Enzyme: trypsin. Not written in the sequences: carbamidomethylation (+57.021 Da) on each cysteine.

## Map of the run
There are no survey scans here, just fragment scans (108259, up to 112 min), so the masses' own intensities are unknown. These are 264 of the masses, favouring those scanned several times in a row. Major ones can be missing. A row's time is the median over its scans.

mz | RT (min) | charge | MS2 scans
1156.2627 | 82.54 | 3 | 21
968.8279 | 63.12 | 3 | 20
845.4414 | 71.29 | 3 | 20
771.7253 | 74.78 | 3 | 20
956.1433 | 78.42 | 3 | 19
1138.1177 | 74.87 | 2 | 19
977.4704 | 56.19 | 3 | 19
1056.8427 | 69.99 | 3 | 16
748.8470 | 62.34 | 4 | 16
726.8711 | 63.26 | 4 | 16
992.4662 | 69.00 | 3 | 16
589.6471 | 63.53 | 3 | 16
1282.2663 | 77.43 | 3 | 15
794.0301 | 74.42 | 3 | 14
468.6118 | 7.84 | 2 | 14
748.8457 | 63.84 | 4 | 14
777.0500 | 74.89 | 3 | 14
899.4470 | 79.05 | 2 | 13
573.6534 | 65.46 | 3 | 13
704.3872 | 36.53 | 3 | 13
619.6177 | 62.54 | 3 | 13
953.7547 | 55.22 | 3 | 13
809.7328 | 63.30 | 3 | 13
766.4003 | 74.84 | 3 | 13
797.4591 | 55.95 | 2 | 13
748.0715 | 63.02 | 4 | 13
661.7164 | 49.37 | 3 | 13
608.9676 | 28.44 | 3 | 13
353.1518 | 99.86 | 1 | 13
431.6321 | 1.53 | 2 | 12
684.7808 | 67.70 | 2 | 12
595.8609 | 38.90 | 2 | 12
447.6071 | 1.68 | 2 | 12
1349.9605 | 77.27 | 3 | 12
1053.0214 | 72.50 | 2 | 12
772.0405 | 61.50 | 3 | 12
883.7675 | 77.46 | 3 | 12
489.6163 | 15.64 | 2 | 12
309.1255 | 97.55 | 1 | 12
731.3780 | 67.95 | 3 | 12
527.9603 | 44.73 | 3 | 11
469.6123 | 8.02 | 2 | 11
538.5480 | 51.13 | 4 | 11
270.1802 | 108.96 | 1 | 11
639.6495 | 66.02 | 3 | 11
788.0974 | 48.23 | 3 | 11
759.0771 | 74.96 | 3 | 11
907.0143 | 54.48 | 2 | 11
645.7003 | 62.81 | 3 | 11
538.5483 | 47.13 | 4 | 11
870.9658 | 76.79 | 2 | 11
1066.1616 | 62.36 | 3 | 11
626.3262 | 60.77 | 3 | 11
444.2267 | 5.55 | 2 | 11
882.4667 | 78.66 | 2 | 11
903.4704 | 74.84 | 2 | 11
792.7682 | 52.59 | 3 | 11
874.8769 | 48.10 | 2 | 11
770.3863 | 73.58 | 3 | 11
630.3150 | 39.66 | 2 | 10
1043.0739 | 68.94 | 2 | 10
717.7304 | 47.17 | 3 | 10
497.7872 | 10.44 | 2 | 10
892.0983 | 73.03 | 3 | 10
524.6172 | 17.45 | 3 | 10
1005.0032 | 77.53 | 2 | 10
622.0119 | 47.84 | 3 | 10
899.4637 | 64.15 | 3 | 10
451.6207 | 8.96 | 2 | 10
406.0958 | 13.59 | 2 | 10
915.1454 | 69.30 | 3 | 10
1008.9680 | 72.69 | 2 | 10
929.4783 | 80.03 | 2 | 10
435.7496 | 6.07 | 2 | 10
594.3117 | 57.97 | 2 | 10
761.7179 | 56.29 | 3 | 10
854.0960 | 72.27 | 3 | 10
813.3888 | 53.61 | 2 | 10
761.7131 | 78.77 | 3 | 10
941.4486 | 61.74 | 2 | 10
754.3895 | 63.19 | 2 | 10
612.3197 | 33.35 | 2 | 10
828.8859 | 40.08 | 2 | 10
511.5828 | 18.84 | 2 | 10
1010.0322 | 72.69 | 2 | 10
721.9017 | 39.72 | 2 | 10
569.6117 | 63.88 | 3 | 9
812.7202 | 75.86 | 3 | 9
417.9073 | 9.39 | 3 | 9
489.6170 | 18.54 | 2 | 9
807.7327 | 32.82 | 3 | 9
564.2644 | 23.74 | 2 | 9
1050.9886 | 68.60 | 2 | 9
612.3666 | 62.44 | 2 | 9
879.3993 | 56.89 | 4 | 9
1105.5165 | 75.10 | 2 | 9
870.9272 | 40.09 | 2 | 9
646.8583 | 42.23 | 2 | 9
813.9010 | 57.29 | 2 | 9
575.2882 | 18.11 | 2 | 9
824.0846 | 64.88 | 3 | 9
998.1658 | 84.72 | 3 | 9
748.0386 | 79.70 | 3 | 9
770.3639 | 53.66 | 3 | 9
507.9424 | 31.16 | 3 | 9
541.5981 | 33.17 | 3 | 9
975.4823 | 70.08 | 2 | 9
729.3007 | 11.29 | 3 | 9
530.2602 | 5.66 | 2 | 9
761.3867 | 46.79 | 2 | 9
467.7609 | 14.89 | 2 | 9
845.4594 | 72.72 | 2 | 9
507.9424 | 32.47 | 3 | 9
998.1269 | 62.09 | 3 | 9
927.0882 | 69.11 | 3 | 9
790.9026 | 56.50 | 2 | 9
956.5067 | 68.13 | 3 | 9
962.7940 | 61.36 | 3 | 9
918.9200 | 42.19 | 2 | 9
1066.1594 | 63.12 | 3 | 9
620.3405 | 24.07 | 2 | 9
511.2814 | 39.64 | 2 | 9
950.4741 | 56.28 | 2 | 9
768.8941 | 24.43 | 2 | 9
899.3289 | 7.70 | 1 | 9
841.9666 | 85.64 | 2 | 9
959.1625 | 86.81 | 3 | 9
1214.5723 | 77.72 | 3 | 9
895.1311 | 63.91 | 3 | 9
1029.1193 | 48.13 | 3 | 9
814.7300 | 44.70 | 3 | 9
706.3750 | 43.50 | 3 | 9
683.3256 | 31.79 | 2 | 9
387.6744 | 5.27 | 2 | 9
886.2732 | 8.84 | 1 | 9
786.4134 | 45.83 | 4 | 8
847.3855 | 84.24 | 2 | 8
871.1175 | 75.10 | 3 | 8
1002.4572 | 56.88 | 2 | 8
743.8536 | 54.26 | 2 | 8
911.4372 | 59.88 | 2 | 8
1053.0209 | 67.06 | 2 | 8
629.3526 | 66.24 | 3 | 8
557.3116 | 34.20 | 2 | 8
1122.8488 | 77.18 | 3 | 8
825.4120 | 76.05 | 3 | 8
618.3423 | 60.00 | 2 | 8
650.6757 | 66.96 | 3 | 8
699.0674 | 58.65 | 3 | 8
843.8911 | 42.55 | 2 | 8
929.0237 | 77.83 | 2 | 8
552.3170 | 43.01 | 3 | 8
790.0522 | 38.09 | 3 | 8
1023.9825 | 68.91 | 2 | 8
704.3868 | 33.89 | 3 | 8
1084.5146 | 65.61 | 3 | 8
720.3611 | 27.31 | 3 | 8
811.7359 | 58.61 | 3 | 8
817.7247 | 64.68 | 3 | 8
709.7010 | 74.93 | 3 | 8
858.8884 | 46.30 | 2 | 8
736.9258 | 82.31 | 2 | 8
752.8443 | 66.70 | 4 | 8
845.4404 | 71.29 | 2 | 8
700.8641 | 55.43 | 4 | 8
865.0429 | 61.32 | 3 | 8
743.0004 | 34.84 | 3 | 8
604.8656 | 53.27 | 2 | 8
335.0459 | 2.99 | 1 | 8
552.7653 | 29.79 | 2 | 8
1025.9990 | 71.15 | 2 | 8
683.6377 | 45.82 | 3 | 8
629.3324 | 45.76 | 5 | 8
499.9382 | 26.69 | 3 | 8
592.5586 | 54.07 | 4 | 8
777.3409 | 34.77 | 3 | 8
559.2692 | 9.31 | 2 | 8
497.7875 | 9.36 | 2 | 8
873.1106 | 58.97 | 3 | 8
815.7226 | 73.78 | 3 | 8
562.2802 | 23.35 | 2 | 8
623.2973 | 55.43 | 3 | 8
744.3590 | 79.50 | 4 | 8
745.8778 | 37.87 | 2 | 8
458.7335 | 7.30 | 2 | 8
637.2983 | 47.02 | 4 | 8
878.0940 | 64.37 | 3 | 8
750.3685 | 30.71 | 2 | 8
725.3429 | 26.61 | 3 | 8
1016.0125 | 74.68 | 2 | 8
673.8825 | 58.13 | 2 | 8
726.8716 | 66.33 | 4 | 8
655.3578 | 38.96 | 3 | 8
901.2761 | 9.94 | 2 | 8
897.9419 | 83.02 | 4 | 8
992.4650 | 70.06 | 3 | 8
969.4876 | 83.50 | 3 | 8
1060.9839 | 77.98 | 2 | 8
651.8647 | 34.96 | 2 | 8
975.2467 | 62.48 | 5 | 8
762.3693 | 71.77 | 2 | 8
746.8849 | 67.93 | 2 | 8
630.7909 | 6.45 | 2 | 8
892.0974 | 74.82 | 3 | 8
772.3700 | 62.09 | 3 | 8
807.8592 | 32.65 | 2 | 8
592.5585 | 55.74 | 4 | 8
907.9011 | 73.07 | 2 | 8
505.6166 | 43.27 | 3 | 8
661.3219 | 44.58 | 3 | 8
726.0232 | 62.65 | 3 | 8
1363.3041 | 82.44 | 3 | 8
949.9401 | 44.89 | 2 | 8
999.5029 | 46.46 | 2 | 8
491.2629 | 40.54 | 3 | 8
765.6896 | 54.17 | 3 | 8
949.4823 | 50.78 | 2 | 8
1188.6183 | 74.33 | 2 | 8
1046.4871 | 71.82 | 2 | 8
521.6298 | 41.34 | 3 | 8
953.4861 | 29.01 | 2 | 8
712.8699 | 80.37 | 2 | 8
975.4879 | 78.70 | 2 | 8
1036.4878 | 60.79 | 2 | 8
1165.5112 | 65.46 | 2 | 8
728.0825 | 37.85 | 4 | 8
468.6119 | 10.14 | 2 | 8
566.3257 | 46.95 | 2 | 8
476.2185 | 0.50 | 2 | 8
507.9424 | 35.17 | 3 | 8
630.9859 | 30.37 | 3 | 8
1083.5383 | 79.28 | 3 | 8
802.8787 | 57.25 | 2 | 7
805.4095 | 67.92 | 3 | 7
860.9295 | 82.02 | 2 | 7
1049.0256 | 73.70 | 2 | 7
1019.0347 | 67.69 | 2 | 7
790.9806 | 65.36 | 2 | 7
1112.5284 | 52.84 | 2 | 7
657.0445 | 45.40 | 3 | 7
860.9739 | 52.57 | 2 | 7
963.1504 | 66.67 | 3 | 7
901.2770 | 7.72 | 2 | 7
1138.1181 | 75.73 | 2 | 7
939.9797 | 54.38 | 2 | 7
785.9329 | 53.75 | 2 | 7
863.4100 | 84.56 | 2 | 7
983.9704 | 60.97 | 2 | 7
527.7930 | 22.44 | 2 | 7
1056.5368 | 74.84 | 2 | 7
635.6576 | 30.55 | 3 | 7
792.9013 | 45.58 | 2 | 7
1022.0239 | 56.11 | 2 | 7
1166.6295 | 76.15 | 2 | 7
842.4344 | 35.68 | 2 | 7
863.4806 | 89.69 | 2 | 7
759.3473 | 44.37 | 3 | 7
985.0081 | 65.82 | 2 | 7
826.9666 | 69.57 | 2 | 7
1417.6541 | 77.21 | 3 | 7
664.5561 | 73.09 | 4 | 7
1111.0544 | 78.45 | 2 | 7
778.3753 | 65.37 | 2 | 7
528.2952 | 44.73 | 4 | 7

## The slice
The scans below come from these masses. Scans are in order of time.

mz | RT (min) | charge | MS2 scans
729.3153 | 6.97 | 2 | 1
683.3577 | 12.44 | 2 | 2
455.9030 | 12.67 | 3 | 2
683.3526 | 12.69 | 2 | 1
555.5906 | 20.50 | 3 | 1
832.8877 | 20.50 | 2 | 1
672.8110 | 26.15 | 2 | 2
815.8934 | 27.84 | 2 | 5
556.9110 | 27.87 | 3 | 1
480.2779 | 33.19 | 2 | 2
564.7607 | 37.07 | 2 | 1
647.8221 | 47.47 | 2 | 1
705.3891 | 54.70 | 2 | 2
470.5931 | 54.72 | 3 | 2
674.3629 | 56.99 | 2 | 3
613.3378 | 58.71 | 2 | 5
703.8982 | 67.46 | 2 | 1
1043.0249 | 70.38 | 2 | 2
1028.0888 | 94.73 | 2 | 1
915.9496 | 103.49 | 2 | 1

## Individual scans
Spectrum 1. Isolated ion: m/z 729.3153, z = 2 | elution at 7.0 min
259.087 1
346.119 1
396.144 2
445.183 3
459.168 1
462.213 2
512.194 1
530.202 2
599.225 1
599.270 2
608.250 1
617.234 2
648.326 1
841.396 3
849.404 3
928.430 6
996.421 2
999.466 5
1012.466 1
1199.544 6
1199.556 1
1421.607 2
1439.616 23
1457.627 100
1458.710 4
Peak labels: 462.213 -> y4, 599.270 -> y5, 841.396 -> y7, 928.430 -> y8, 999.466 -> y9, 1199.556 -> y11, 259.087 -> b2, 459.168 -> b4, 530.202 -> b5, 617.234 -> b6, 996.421 -> b9, 445.183 -> y4-NH3, 512.194 -> b5-H2O, 599.225 -> b6-H2O, 1457.627 -> p
Proposed peptide: EEAEASLEHEEGK (confidence 0.99)

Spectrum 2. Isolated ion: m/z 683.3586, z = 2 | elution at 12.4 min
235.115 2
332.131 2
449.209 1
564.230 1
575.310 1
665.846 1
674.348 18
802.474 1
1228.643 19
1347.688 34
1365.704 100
Peak labels: 575.310 -> y5, 802.474 -> y7, 1228.643 -> y11, 235.115 -> b2, 449.209 -> b4, 564.230 -> b5, 332.131 -> b3-H2O, 674.348 -> p-H2O^2, 1365.704 -> p
Proposed peptide: HPDVDKVVEATR (confidence 0.90)

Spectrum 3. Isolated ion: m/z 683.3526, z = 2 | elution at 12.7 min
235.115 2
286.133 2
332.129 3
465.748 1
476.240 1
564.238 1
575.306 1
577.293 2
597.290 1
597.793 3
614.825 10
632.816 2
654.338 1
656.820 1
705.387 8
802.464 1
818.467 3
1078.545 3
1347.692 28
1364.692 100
The same precursor as scan 2 and at about the same time. Shared peaks include scan 2's b2, b5, y5 and y7.
Peak labels: 476.240 -> y4, 575.306 -> y5, 802.464 -> y7, 614.825 -> y11^2, 235.115 -> b2, 564.238 -> b5, 332.129 -> b3-H2O
Proposed peptide: HPDVDKVVEATR (confidence 0.90)

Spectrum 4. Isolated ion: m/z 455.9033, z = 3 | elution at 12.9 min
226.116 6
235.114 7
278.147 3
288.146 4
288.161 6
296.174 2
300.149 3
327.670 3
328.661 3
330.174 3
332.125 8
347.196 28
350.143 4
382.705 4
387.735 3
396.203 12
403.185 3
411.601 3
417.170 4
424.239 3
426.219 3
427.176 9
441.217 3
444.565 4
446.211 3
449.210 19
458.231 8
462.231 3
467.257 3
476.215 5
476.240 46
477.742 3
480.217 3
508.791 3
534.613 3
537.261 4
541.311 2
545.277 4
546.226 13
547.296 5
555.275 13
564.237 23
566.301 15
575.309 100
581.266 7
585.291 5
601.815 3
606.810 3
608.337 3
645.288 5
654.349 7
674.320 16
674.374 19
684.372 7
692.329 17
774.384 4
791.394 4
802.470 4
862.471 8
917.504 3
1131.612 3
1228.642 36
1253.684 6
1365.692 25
The same neutral mass as scan 3, in a different charge state and at about the same time. The peaks in common include that scan's b2, b5, y4, y5 and y7.
Peak labels: 347.196 -> y3, 476.240 -> y4, 575.309 -> y5, 288.161 -> y5^2, 674.374 -> y6, 802.470 -> y7, 917.504 -> y8, 508.791 -> y9^2, 1131.612 -> y10, 566.301 -> y10^2, 1228.642 -> y11, 235.114 -> b2, 350.143 -> b3, 449.210 -> b4, 564.237 -> b5, 692.329 -> b6, 791.394 -> b7, 396.203 -> b7^2, 330.174 -> y3-NH3, 458.231 -> y4-H2O, 546.226 -> b5-H2O, 674.320 -> b6-H2O, 774.384 -> b7-NH3, 537.261 -> b10-NH3^2, 1365.692 -> p, 427.176 -> int PDVD, 555.275 -> int PDVDK
Proposed peptide: HPDVDKVVEATR (confidence 0.99)

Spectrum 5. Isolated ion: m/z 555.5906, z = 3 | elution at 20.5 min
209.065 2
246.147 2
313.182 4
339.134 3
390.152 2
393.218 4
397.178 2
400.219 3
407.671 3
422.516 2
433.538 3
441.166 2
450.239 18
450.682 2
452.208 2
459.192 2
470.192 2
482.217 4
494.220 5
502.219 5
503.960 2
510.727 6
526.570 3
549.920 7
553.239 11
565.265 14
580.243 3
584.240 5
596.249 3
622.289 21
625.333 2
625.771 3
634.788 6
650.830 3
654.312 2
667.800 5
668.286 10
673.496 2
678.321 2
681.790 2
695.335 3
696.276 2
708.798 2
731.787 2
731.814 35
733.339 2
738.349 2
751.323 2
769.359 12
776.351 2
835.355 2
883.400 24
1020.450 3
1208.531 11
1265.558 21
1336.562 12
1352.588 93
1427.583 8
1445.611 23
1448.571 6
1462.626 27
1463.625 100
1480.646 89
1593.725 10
Peak labels: 393.218 -> y3, 450.239 -> y4, 565.265 -> y5, 622.289 -> y6, 769.359 -> y7, 883.400 -> y8, 1020.450 -> y9, 510.727 -> y9^2, 1208.531 -> y11, 1265.558 -> y12, 1352.588 -> y13, 1480.646 -> y14, 494.220 -> y14^3, 1593.725 -> y15, 313.182 -> b3, 400.219 -> b4, 502.219 -> y9-NH3^2, 596.249 -> y11-NH3^2, 667.800 -> y13-H2O^2, 668.286 -> y13-NH3^2, 1462.626 -> y14-H2O, 1463.625 -> y14-NH3, 731.814 -> y14-H2O^2, 549.920 -> p-NH3^3
Proposed peptide: ALQSGTSHNFGDGFAR (confidence 0.99)

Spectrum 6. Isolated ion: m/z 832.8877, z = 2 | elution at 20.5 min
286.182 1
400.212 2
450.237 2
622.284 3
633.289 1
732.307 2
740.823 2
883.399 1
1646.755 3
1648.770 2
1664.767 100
Same neutral mass as scan 5, in a different charge state and at about the same time. The peaks in common include scan 5's b4, y4, y6 and y8.
Peak labels: 450.237 -> y4, 622.284 -> y6, 883.399 -> y8, 633.289 -> y12^2, 740.823 -> y14^2, 400.212 -> b4, 732.307 -> y14-NH3^2
Proposed peptide: ALQSGTSHNFGDGFAR (confidence 0.90)

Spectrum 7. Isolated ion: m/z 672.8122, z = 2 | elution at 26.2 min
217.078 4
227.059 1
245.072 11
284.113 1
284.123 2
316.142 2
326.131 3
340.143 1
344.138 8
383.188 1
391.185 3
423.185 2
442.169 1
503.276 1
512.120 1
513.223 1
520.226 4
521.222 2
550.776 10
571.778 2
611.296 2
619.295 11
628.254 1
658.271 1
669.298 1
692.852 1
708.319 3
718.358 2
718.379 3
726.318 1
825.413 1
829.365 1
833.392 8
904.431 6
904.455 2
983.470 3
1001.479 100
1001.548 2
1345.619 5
Peak labels: 391.185 -> y3, 520.226 -> y4, 619.295 -> y5, 718.379 -> y6, 833.392 -> y7, 904.431 -> y8, 1001.479 -> y9, 550.776 -> y10^2, 245.072 -> b2, 344.138 -> b3, 726.318 -> b7, 825.413 -> b8, 983.470 -> y9-H2O, 326.131 -> b3-H2O, 423.185 -> b4-H2O, 708.319 -> b7-H2O, 217.078 -> a2, 316.142 -> a3, 284.123 -> int PAD, 383.188 -> int DVPA, 611.296 -> int PADVVE
Proposed peptide: EDVPADVVESER (confidence 0.99)

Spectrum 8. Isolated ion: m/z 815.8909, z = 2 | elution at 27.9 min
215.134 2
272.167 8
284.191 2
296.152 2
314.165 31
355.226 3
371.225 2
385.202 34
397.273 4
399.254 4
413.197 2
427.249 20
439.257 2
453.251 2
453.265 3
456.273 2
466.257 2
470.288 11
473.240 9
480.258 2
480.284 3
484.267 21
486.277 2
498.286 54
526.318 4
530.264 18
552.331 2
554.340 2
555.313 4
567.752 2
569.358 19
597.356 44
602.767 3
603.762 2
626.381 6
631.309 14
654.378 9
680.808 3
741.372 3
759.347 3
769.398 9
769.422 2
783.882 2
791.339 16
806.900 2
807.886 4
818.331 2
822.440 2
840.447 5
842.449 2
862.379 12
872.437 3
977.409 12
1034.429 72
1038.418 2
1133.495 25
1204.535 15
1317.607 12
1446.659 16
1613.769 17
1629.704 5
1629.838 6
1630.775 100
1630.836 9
Peak labels: 272.167 -> y2, 473.240 -> y4, 530.264 -> y5, 631.309 -> y6, 791.339 -> y7, 862.379 -> y8, 977.409 -> y9, 1034.429 -> y10, 1133.495 -> y11, 1204.535 -> y12, 602.767 -> y12^2, 1317.607 -> y13, 1446.659 -> y14, 759.347 -> y15^2, 314.165 -> b3, 427.249 -> b4, 498.286 -> b5, 597.356 -> b6, 654.378 -> b7, 769.398 -> b8, 840.447 -> b9, 296.152 -> b3-H2O, 480.284 -> b5-H2O, 822.440 -> b9-H2O, 399.254 -> a4, 569.358 -> a6, 626.381 -> a7, 806.900 -> p-H2O^2, 1630.775 -> p, 385.202 -> int AELA
Proposed peptide: IAELAVGDACTGSNPR (confidence 0.99)

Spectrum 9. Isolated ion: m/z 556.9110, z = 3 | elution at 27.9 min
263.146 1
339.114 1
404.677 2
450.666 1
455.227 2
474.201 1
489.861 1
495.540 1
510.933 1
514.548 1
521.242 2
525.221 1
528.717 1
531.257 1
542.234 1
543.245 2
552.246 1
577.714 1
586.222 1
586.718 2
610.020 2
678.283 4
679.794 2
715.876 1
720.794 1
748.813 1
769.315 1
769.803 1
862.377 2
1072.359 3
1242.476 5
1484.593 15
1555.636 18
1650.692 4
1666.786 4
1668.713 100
Peak labels: 862.377 -> y8, 586.222 -> y11^2, 1242.476 -> y12, 678.283 -> y13^2, 1484.593 -> y14, 495.540 -> y14^3, 1555.636 -> y15, 577.714 -> y11-NH3^2, 769.315 -> y15-H2O^2, 769.803 -> y15-NH3^2, 1668.713 -> p
Proposed peptide: IAELAVGDACTGSNPR with a calcium ion in place of two protons (+37.947 Da) (unlocalised) (confidence 0.40)

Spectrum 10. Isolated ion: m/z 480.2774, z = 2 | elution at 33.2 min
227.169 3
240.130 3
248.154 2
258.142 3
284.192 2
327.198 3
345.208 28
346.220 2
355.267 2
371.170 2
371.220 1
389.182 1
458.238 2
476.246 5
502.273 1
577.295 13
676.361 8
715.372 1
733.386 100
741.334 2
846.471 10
Peak labels: 248.154 -> y2, 345.208 -> y3, 476.246 -> y4, 577.295 -> y5, 676.361 -> y6, 733.386 -> y7, 846.471 -> y8, 227.169 -> b2, 284.192 -> b3, 327.198 -> y3-H2O, 458.238 -> y4-H2O, 715.372 -> y7-H2O, 240.130 -> int GVT-H2O, 258.142 -> int GVT, 389.182 -> int GVTM
Proposed peptide: LIGVTMPTK (confidence 0.99)

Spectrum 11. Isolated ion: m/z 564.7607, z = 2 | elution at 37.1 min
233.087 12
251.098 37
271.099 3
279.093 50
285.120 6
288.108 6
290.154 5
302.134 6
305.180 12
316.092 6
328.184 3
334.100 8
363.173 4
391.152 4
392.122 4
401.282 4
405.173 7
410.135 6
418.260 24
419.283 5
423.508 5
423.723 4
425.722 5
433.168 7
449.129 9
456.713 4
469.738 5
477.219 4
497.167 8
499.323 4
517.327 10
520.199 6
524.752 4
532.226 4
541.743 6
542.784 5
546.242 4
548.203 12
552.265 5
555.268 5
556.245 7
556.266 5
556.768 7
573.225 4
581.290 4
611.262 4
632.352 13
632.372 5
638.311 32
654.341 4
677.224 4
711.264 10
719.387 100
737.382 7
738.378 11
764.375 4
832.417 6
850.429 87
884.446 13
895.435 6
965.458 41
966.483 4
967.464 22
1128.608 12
Peak labels: 305.180 -> y3, 418.260 -> y4, 517.327 -> y5, 632.352 -> y6, 719.387 -> y7, 850.429 -> y8, 425.722 -> y8^2, 965.458 -> y9, 279.093 -> b2, 410.135 -> b3, 497.167 -> b4, 711.264 -> b6, 499.323 -> y5-H2O, 832.417 -> y8-H2O, 392.122 -> b3-H2O, 251.098 -> a2, 556.245 -> p-NH3^2, 302.134 -> int SDV, 328.184 -> int DVI, 449.129 -> int DMSD
Proposed peptide: YDMSDVISAK (confidence 0.99)

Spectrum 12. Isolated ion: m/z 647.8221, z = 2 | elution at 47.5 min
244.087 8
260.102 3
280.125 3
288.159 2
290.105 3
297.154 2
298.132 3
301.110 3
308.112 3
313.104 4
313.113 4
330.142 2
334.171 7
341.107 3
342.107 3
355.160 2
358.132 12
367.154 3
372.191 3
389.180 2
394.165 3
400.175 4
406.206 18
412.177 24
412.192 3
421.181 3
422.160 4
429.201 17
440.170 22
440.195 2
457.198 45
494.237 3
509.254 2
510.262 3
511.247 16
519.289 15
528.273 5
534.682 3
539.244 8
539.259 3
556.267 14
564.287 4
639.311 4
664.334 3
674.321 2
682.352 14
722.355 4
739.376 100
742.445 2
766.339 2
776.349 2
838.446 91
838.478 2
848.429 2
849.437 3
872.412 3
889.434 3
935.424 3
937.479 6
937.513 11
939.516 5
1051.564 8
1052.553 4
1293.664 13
Peak labels: 406.206 -> y3, 519.289 -> y4, 682.352 -> y5, 739.376 -> y6, 838.446 -> y7, 937.513 -> y8, 1051.564 -> y9, 244.087 -> b3, 358.132 -> b4, 457.198 -> b5, 556.267 -> b6, 776.349 -> b8, 889.434 -> b9, 389.180 -> y3-NH3, 722.355 -> y6-NH3, 341.107 -> b4-NH3, 440.170 -> b5-NH3, 539.244 -> b6-NH3, 872.412 -> b9-NH3, 528.273 -> a6, 639.311 -> p-NH3^2, 260.102 -> int MQ, 301.110 -> int GEN, 334.171 -> int GYL
Proposed peptide: GGENVVGYLMQK (confidence 0.99)

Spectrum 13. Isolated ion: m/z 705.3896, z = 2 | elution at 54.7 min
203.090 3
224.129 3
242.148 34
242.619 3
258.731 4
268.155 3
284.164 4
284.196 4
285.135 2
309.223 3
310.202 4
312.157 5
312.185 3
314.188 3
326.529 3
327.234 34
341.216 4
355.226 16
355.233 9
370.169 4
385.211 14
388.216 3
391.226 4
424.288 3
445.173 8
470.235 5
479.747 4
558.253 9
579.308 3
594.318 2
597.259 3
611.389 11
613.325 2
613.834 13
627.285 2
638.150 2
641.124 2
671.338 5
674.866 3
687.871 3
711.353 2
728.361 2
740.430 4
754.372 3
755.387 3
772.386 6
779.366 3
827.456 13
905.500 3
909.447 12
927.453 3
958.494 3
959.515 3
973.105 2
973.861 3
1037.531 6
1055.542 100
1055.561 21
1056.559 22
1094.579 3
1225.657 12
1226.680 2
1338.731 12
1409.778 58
Peak labels: 284.164 -> y2, 385.211 -> y3, 611.389 -> y5, 740.430 -> y6, 827.456 -> y7, 958.494 -> y8, 479.747 -> y8^2, 1055.561 -> y9, 1225.657 -> y11, 613.325 -> y11^2, 1338.731 -> y12, 242.148 -> b3, 355.233 -> b4, 1037.531 -> y9-H2O, 1409.778 -> p, 284.196 -> int IGL, 445.173 -> int PMSE, 558.253 -> int PMSEL, 671.338 -> int PMSELI, 1056.559 -> y9 13C
Proposed peptide: AIGLPMSELITHK (confidence 0.99)

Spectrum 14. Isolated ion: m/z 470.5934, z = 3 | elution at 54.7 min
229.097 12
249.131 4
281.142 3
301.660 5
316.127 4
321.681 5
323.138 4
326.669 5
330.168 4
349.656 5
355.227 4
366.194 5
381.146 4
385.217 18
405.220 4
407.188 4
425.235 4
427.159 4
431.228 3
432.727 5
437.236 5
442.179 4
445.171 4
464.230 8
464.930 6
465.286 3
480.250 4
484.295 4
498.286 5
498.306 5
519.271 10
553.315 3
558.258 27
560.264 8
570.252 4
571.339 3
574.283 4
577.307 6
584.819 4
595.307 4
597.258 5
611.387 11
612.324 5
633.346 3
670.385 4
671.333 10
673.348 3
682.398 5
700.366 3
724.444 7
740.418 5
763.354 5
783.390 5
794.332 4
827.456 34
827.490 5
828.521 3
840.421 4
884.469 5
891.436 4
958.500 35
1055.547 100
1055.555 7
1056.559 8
The same neutral mass as scan 13, in a different charge state and at about the same time. The peaks in common include that scan's y3, y5, y6, y7, y8 and y9.
Peak labels: 385.217 -> y3, 498.306 -> y4, 611.387 -> y5, 740.418 -> y6, 827.456 -> y7, 958.500 -> y8, 1055.555 -> y9, 584.819 -> y10^2, 519.271 -> y9-H2O^2, 464.930 -> p-NH3^3, 445.171 -> int PMSE, 558.258 -> int PMSEL, 1056.559 -> y9 13C
Proposed peptide: AIGLPMSELITHK (confidence 0.99)

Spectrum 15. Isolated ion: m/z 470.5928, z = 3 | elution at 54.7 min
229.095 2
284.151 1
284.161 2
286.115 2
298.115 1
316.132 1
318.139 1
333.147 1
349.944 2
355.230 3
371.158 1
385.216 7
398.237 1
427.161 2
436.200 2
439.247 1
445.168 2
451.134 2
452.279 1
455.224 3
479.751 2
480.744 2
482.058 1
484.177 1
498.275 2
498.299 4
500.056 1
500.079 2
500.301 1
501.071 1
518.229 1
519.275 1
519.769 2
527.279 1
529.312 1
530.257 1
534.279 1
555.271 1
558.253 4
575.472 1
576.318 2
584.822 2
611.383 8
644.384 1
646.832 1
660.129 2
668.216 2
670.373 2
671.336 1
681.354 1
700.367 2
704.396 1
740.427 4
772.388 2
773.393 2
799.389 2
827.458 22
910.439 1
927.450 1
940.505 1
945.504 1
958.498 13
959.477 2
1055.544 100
Same precursor as scan 14 and at about the same time. Shared peaks include that scan's y3, y4, y5, y6, y7, y8, y9 and y10^2.
Peak labels: 385.216 -> y3, 498.299 -> y4, 611.383 -> y5, 740.427 -> y6, 827.458 -> y7, 958.498 -> y8, 479.751 -> y8^2, 1055.544 -> y9, 584.822 -> y10^2, 355.230 -> b4, 452.279 -> b5, 799.389 -> b8, 519.275 -> y9-H2O^2, 519.769 -> y9-NH3^2, 316.132 -> int PMS, 445.168 -> int PMSE, 558.253 -> int PMSEL, 671.336 -> int PMSELI
Proposed peptide: AIGLPMSELITHK (confidence 0.99)

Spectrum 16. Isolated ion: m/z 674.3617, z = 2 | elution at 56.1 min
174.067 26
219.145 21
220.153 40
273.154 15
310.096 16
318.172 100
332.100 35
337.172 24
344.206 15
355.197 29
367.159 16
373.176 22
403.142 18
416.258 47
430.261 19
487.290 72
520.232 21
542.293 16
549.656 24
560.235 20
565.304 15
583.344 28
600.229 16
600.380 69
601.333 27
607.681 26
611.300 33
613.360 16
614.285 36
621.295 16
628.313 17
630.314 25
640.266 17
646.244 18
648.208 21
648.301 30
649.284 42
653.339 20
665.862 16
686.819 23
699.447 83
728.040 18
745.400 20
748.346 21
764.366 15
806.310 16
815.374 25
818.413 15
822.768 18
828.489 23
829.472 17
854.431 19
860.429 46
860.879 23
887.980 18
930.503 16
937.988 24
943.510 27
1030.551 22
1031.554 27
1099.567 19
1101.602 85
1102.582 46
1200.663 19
Peak labels: 416.258 -> y3, 487.290 -> y4, 600.380 -> y5, 699.447 -> y6, 828.489 -> y7, 943.510 -> y8, 1030.551 -> y9, 1101.602 -> y10, 1200.663 -> y11, 520.232 -> b5, 649.284 -> b6, 748.346 -> b7, 583.344 -> y5-NH3, 542.293 -> y10-H2O^2, 219.145 -> a2, 665.862 -> p-NH3^2, 403.142 -> int ASDE, 1031.554 -> y9 13C
Proposed peptide: FVASDEVLAQLR (confidence 0.99)

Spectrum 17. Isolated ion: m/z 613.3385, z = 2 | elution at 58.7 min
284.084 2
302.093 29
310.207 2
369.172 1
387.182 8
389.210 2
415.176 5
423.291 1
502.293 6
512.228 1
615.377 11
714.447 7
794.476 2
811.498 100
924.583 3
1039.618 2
Peak labels: 389.210 -> y3, 502.293 -> y4, 615.377 -> y5, 714.447 -> y6, 811.498 -> y7, 924.583 -> y8, 1039.618 -> y9, 302.093 -> b3, 415.176 -> b4, 512.228 -> b5, 794.476 -> y7-NH3, 284.084 -> b3-H2O, 387.182 -> a4, 310.207 -> int IPV, 423.291 -> int IPVI
Proposed peptide: DADIPVIIVDR (confidence 0.99)

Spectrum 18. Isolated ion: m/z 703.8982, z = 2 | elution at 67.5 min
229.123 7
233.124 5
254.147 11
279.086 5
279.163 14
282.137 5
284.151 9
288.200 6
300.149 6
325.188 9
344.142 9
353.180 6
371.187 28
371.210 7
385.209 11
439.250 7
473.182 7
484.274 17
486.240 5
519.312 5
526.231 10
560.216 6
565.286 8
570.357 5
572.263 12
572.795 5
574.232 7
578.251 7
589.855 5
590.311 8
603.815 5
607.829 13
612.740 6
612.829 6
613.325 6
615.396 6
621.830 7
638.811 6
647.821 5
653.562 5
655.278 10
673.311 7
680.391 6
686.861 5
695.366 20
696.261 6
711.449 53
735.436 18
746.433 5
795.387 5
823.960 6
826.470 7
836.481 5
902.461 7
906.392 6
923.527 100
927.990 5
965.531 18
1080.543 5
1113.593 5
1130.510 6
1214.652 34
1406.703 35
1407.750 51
Peak labels: none made
Proposed peptide: no confident match

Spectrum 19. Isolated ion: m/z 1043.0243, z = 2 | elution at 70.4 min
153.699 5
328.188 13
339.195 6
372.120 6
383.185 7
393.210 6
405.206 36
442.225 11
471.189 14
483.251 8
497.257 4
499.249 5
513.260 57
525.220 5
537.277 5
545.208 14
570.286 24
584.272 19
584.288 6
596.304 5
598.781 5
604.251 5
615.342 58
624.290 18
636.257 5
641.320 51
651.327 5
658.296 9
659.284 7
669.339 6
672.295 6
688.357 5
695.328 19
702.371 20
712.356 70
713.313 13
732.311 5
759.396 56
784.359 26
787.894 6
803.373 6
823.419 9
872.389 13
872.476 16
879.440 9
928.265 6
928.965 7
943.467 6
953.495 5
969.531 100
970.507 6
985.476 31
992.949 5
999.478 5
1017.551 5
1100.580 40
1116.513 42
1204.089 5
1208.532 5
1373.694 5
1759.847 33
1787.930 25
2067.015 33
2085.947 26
Peak labels: 405.206 -> y4, 615.342 -> y6, 702.371 -> y7, 759.396 -> y8, 872.476 -> y9, 969.531 -> y10, 1100.580 -> y11, 1373.694 -> y13, 879.440 -> y18^2, 928.965 -> y19^2, 328.188 -> b3, 442.225 -> b4, 513.260 -> b5, 570.286 -> b6, 641.320 -> b7, 712.356 -> b8, 872.389 -> b9, 985.476 -> b10, 1116.513 -> b11, 624.290 -> b7-NH3, 695.328 -> b8-NH3
Proposed peptide: DLVNAGAACIMPLGSPIGSNK (confidence 0.99)

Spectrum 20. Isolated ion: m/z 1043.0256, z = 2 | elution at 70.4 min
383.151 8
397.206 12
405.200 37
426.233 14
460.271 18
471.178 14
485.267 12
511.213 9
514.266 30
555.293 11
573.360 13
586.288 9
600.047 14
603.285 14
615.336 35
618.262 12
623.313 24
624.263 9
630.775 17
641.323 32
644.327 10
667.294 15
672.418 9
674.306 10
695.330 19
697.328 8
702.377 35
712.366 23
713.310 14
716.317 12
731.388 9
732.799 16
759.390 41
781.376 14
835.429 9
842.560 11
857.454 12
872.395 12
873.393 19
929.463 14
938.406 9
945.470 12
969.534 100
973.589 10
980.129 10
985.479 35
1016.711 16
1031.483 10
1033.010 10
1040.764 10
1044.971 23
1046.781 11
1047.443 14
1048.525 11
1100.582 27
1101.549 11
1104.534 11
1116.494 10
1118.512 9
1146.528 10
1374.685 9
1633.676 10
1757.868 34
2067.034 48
Same precursor as scan 19 and at about the same time. Shared peaks include that scan's b8, b9, b10, y6, y7, y8, y10 and y11.
Peak labels: 615.336 -> y6, 702.377 -> y7, 759.390 -> y8, 969.534 -> y10, 485.267 -> y10^2, 1100.582 -> y11, 1757.868 -> y18, 641.323 -> b7, 712.366 -> b8, 872.395 -> b9, 985.479 -> b10, 623.313 -> b7-H2O, 695.330 -> b8-NH3
Proposed peptide: DLVNAGAACIMPLGSPIGSNK (confidence 0.90)

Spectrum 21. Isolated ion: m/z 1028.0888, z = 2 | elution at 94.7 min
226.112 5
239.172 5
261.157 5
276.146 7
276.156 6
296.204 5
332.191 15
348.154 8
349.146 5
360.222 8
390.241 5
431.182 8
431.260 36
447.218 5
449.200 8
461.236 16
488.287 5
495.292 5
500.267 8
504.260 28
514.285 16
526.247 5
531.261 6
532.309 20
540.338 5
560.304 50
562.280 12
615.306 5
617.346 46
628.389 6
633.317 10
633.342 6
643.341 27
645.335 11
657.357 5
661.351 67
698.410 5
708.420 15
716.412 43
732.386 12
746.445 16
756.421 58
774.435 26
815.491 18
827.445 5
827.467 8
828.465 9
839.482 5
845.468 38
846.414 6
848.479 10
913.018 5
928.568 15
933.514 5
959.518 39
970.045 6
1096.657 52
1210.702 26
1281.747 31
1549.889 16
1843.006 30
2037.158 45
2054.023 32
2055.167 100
Peak labels: 276.156 -> y2, 504.260 -> y4, 617.346 -> y5, 716.412 -> y6, 815.491 -> y7, 928.568 -> y8, 1096.657 -> y10, 1210.702 -> y11, 1281.747 -> y12, 848.479 -> y16^2, 1843.006 -> y17, 360.222 -> b3, 431.260 -> b4, 560.304 -> b5, 661.351 -> b6, 774.435 -> b7, 845.468 -> b8, 959.518 -> b9, 698.410 -> y6-H2O, 839.482 -> y16-H2O^2, 913.018 -> y17-H2O^2, 970.045 -> y18-NH3^2, 643.341 -> b6-H2O, 756.421 -> b7-H2O, 827.467 -> b8-H2O, 532.309 -> a5, 746.445 -> a7, 2055.167 -> p, 261.157 -> int LF, 348.154 -> int FAE, 449.200 -> int FAET, 461.236 -> int LFAE
Proposed peptide: VLFAETIANPALVVLDIEK (confidence 0.99)

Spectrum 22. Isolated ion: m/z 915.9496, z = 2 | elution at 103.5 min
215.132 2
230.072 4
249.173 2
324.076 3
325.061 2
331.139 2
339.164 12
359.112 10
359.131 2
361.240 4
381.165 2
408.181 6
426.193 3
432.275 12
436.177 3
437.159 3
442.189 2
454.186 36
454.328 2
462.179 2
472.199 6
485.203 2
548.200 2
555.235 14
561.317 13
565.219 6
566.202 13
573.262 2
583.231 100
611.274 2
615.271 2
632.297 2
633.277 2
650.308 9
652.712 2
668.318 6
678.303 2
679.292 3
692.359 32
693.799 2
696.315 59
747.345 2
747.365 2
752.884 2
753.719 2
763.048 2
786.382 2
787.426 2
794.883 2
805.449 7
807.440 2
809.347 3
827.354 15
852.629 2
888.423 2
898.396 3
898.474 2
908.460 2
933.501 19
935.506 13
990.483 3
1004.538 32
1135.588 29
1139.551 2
Peak labels: 361.240 -> y3, 432.275 -> y4, 561.317 -> y5, 692.359 -> y6, 805.449 -> y7, 933.501 -> y8, 1004.538 -> y9, 1135.588 -> y10, 339.164 -> b3, 454.186 -> b4, 583.231 -> b5, 696.315 -> b6, 827.354 -> b7, 898.396 -> b8, 1139.551 -> b10, 787.426 -> y7-H2O, 794.883 -> y14-H2O^2, 436.177 -> b4-H2O, 437.159 -> b4-NH3, 565.219 -> b5-H2O, 566.202 -> b5-NH3, 678.303 -> b6-H2O, 679.292 -> b6-NH3, 809.347 -> b7-H2O, 426.193 -> a4, 555.235 -> a5, 668.318 -> a6, 331.139 -> int MAQ, 472.199 -> int INDE
Proposed peptide: [-17.0265]-QINDEIMAQIMEAITK (confidence 0.99)

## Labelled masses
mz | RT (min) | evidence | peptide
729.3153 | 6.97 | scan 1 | EEAEASLEHEEGK
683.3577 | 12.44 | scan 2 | HPDVDKVVEATR
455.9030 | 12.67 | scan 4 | HPDVDKVVEATR
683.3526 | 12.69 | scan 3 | HPDVDKVVEATR
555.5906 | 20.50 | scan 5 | ALQSGTSHNFGDGFAR
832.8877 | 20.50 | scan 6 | ALQSGTSHNFGDGFAR
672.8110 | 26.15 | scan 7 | EDVPADVVESER
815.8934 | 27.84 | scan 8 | IAELAVGDACTGSNPR
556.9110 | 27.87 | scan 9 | IAELAVGDACTGSNPR, carrying a calcium ion in place of two protons (+37.947 Da) at an undetermined site (only a guess)
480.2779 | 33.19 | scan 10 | LIGVTMPTK
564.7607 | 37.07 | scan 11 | YDMSDVISAK
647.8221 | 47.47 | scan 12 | GGENVVGYLMQK
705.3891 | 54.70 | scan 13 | AIGLPMSELITHK
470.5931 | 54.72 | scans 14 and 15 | AIGLPMSELITHK
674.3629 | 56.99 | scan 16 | FVASDEVLAQLR
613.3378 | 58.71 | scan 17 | DADIPVIIVDR
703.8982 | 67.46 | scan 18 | unknown
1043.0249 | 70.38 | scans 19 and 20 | DLVNAGAACIMPLGSPIGSNK
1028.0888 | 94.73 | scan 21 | VLFAETIANPALVVLDIEK
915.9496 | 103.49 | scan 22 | [-17.0265]-QINDEIMAQIMEAITK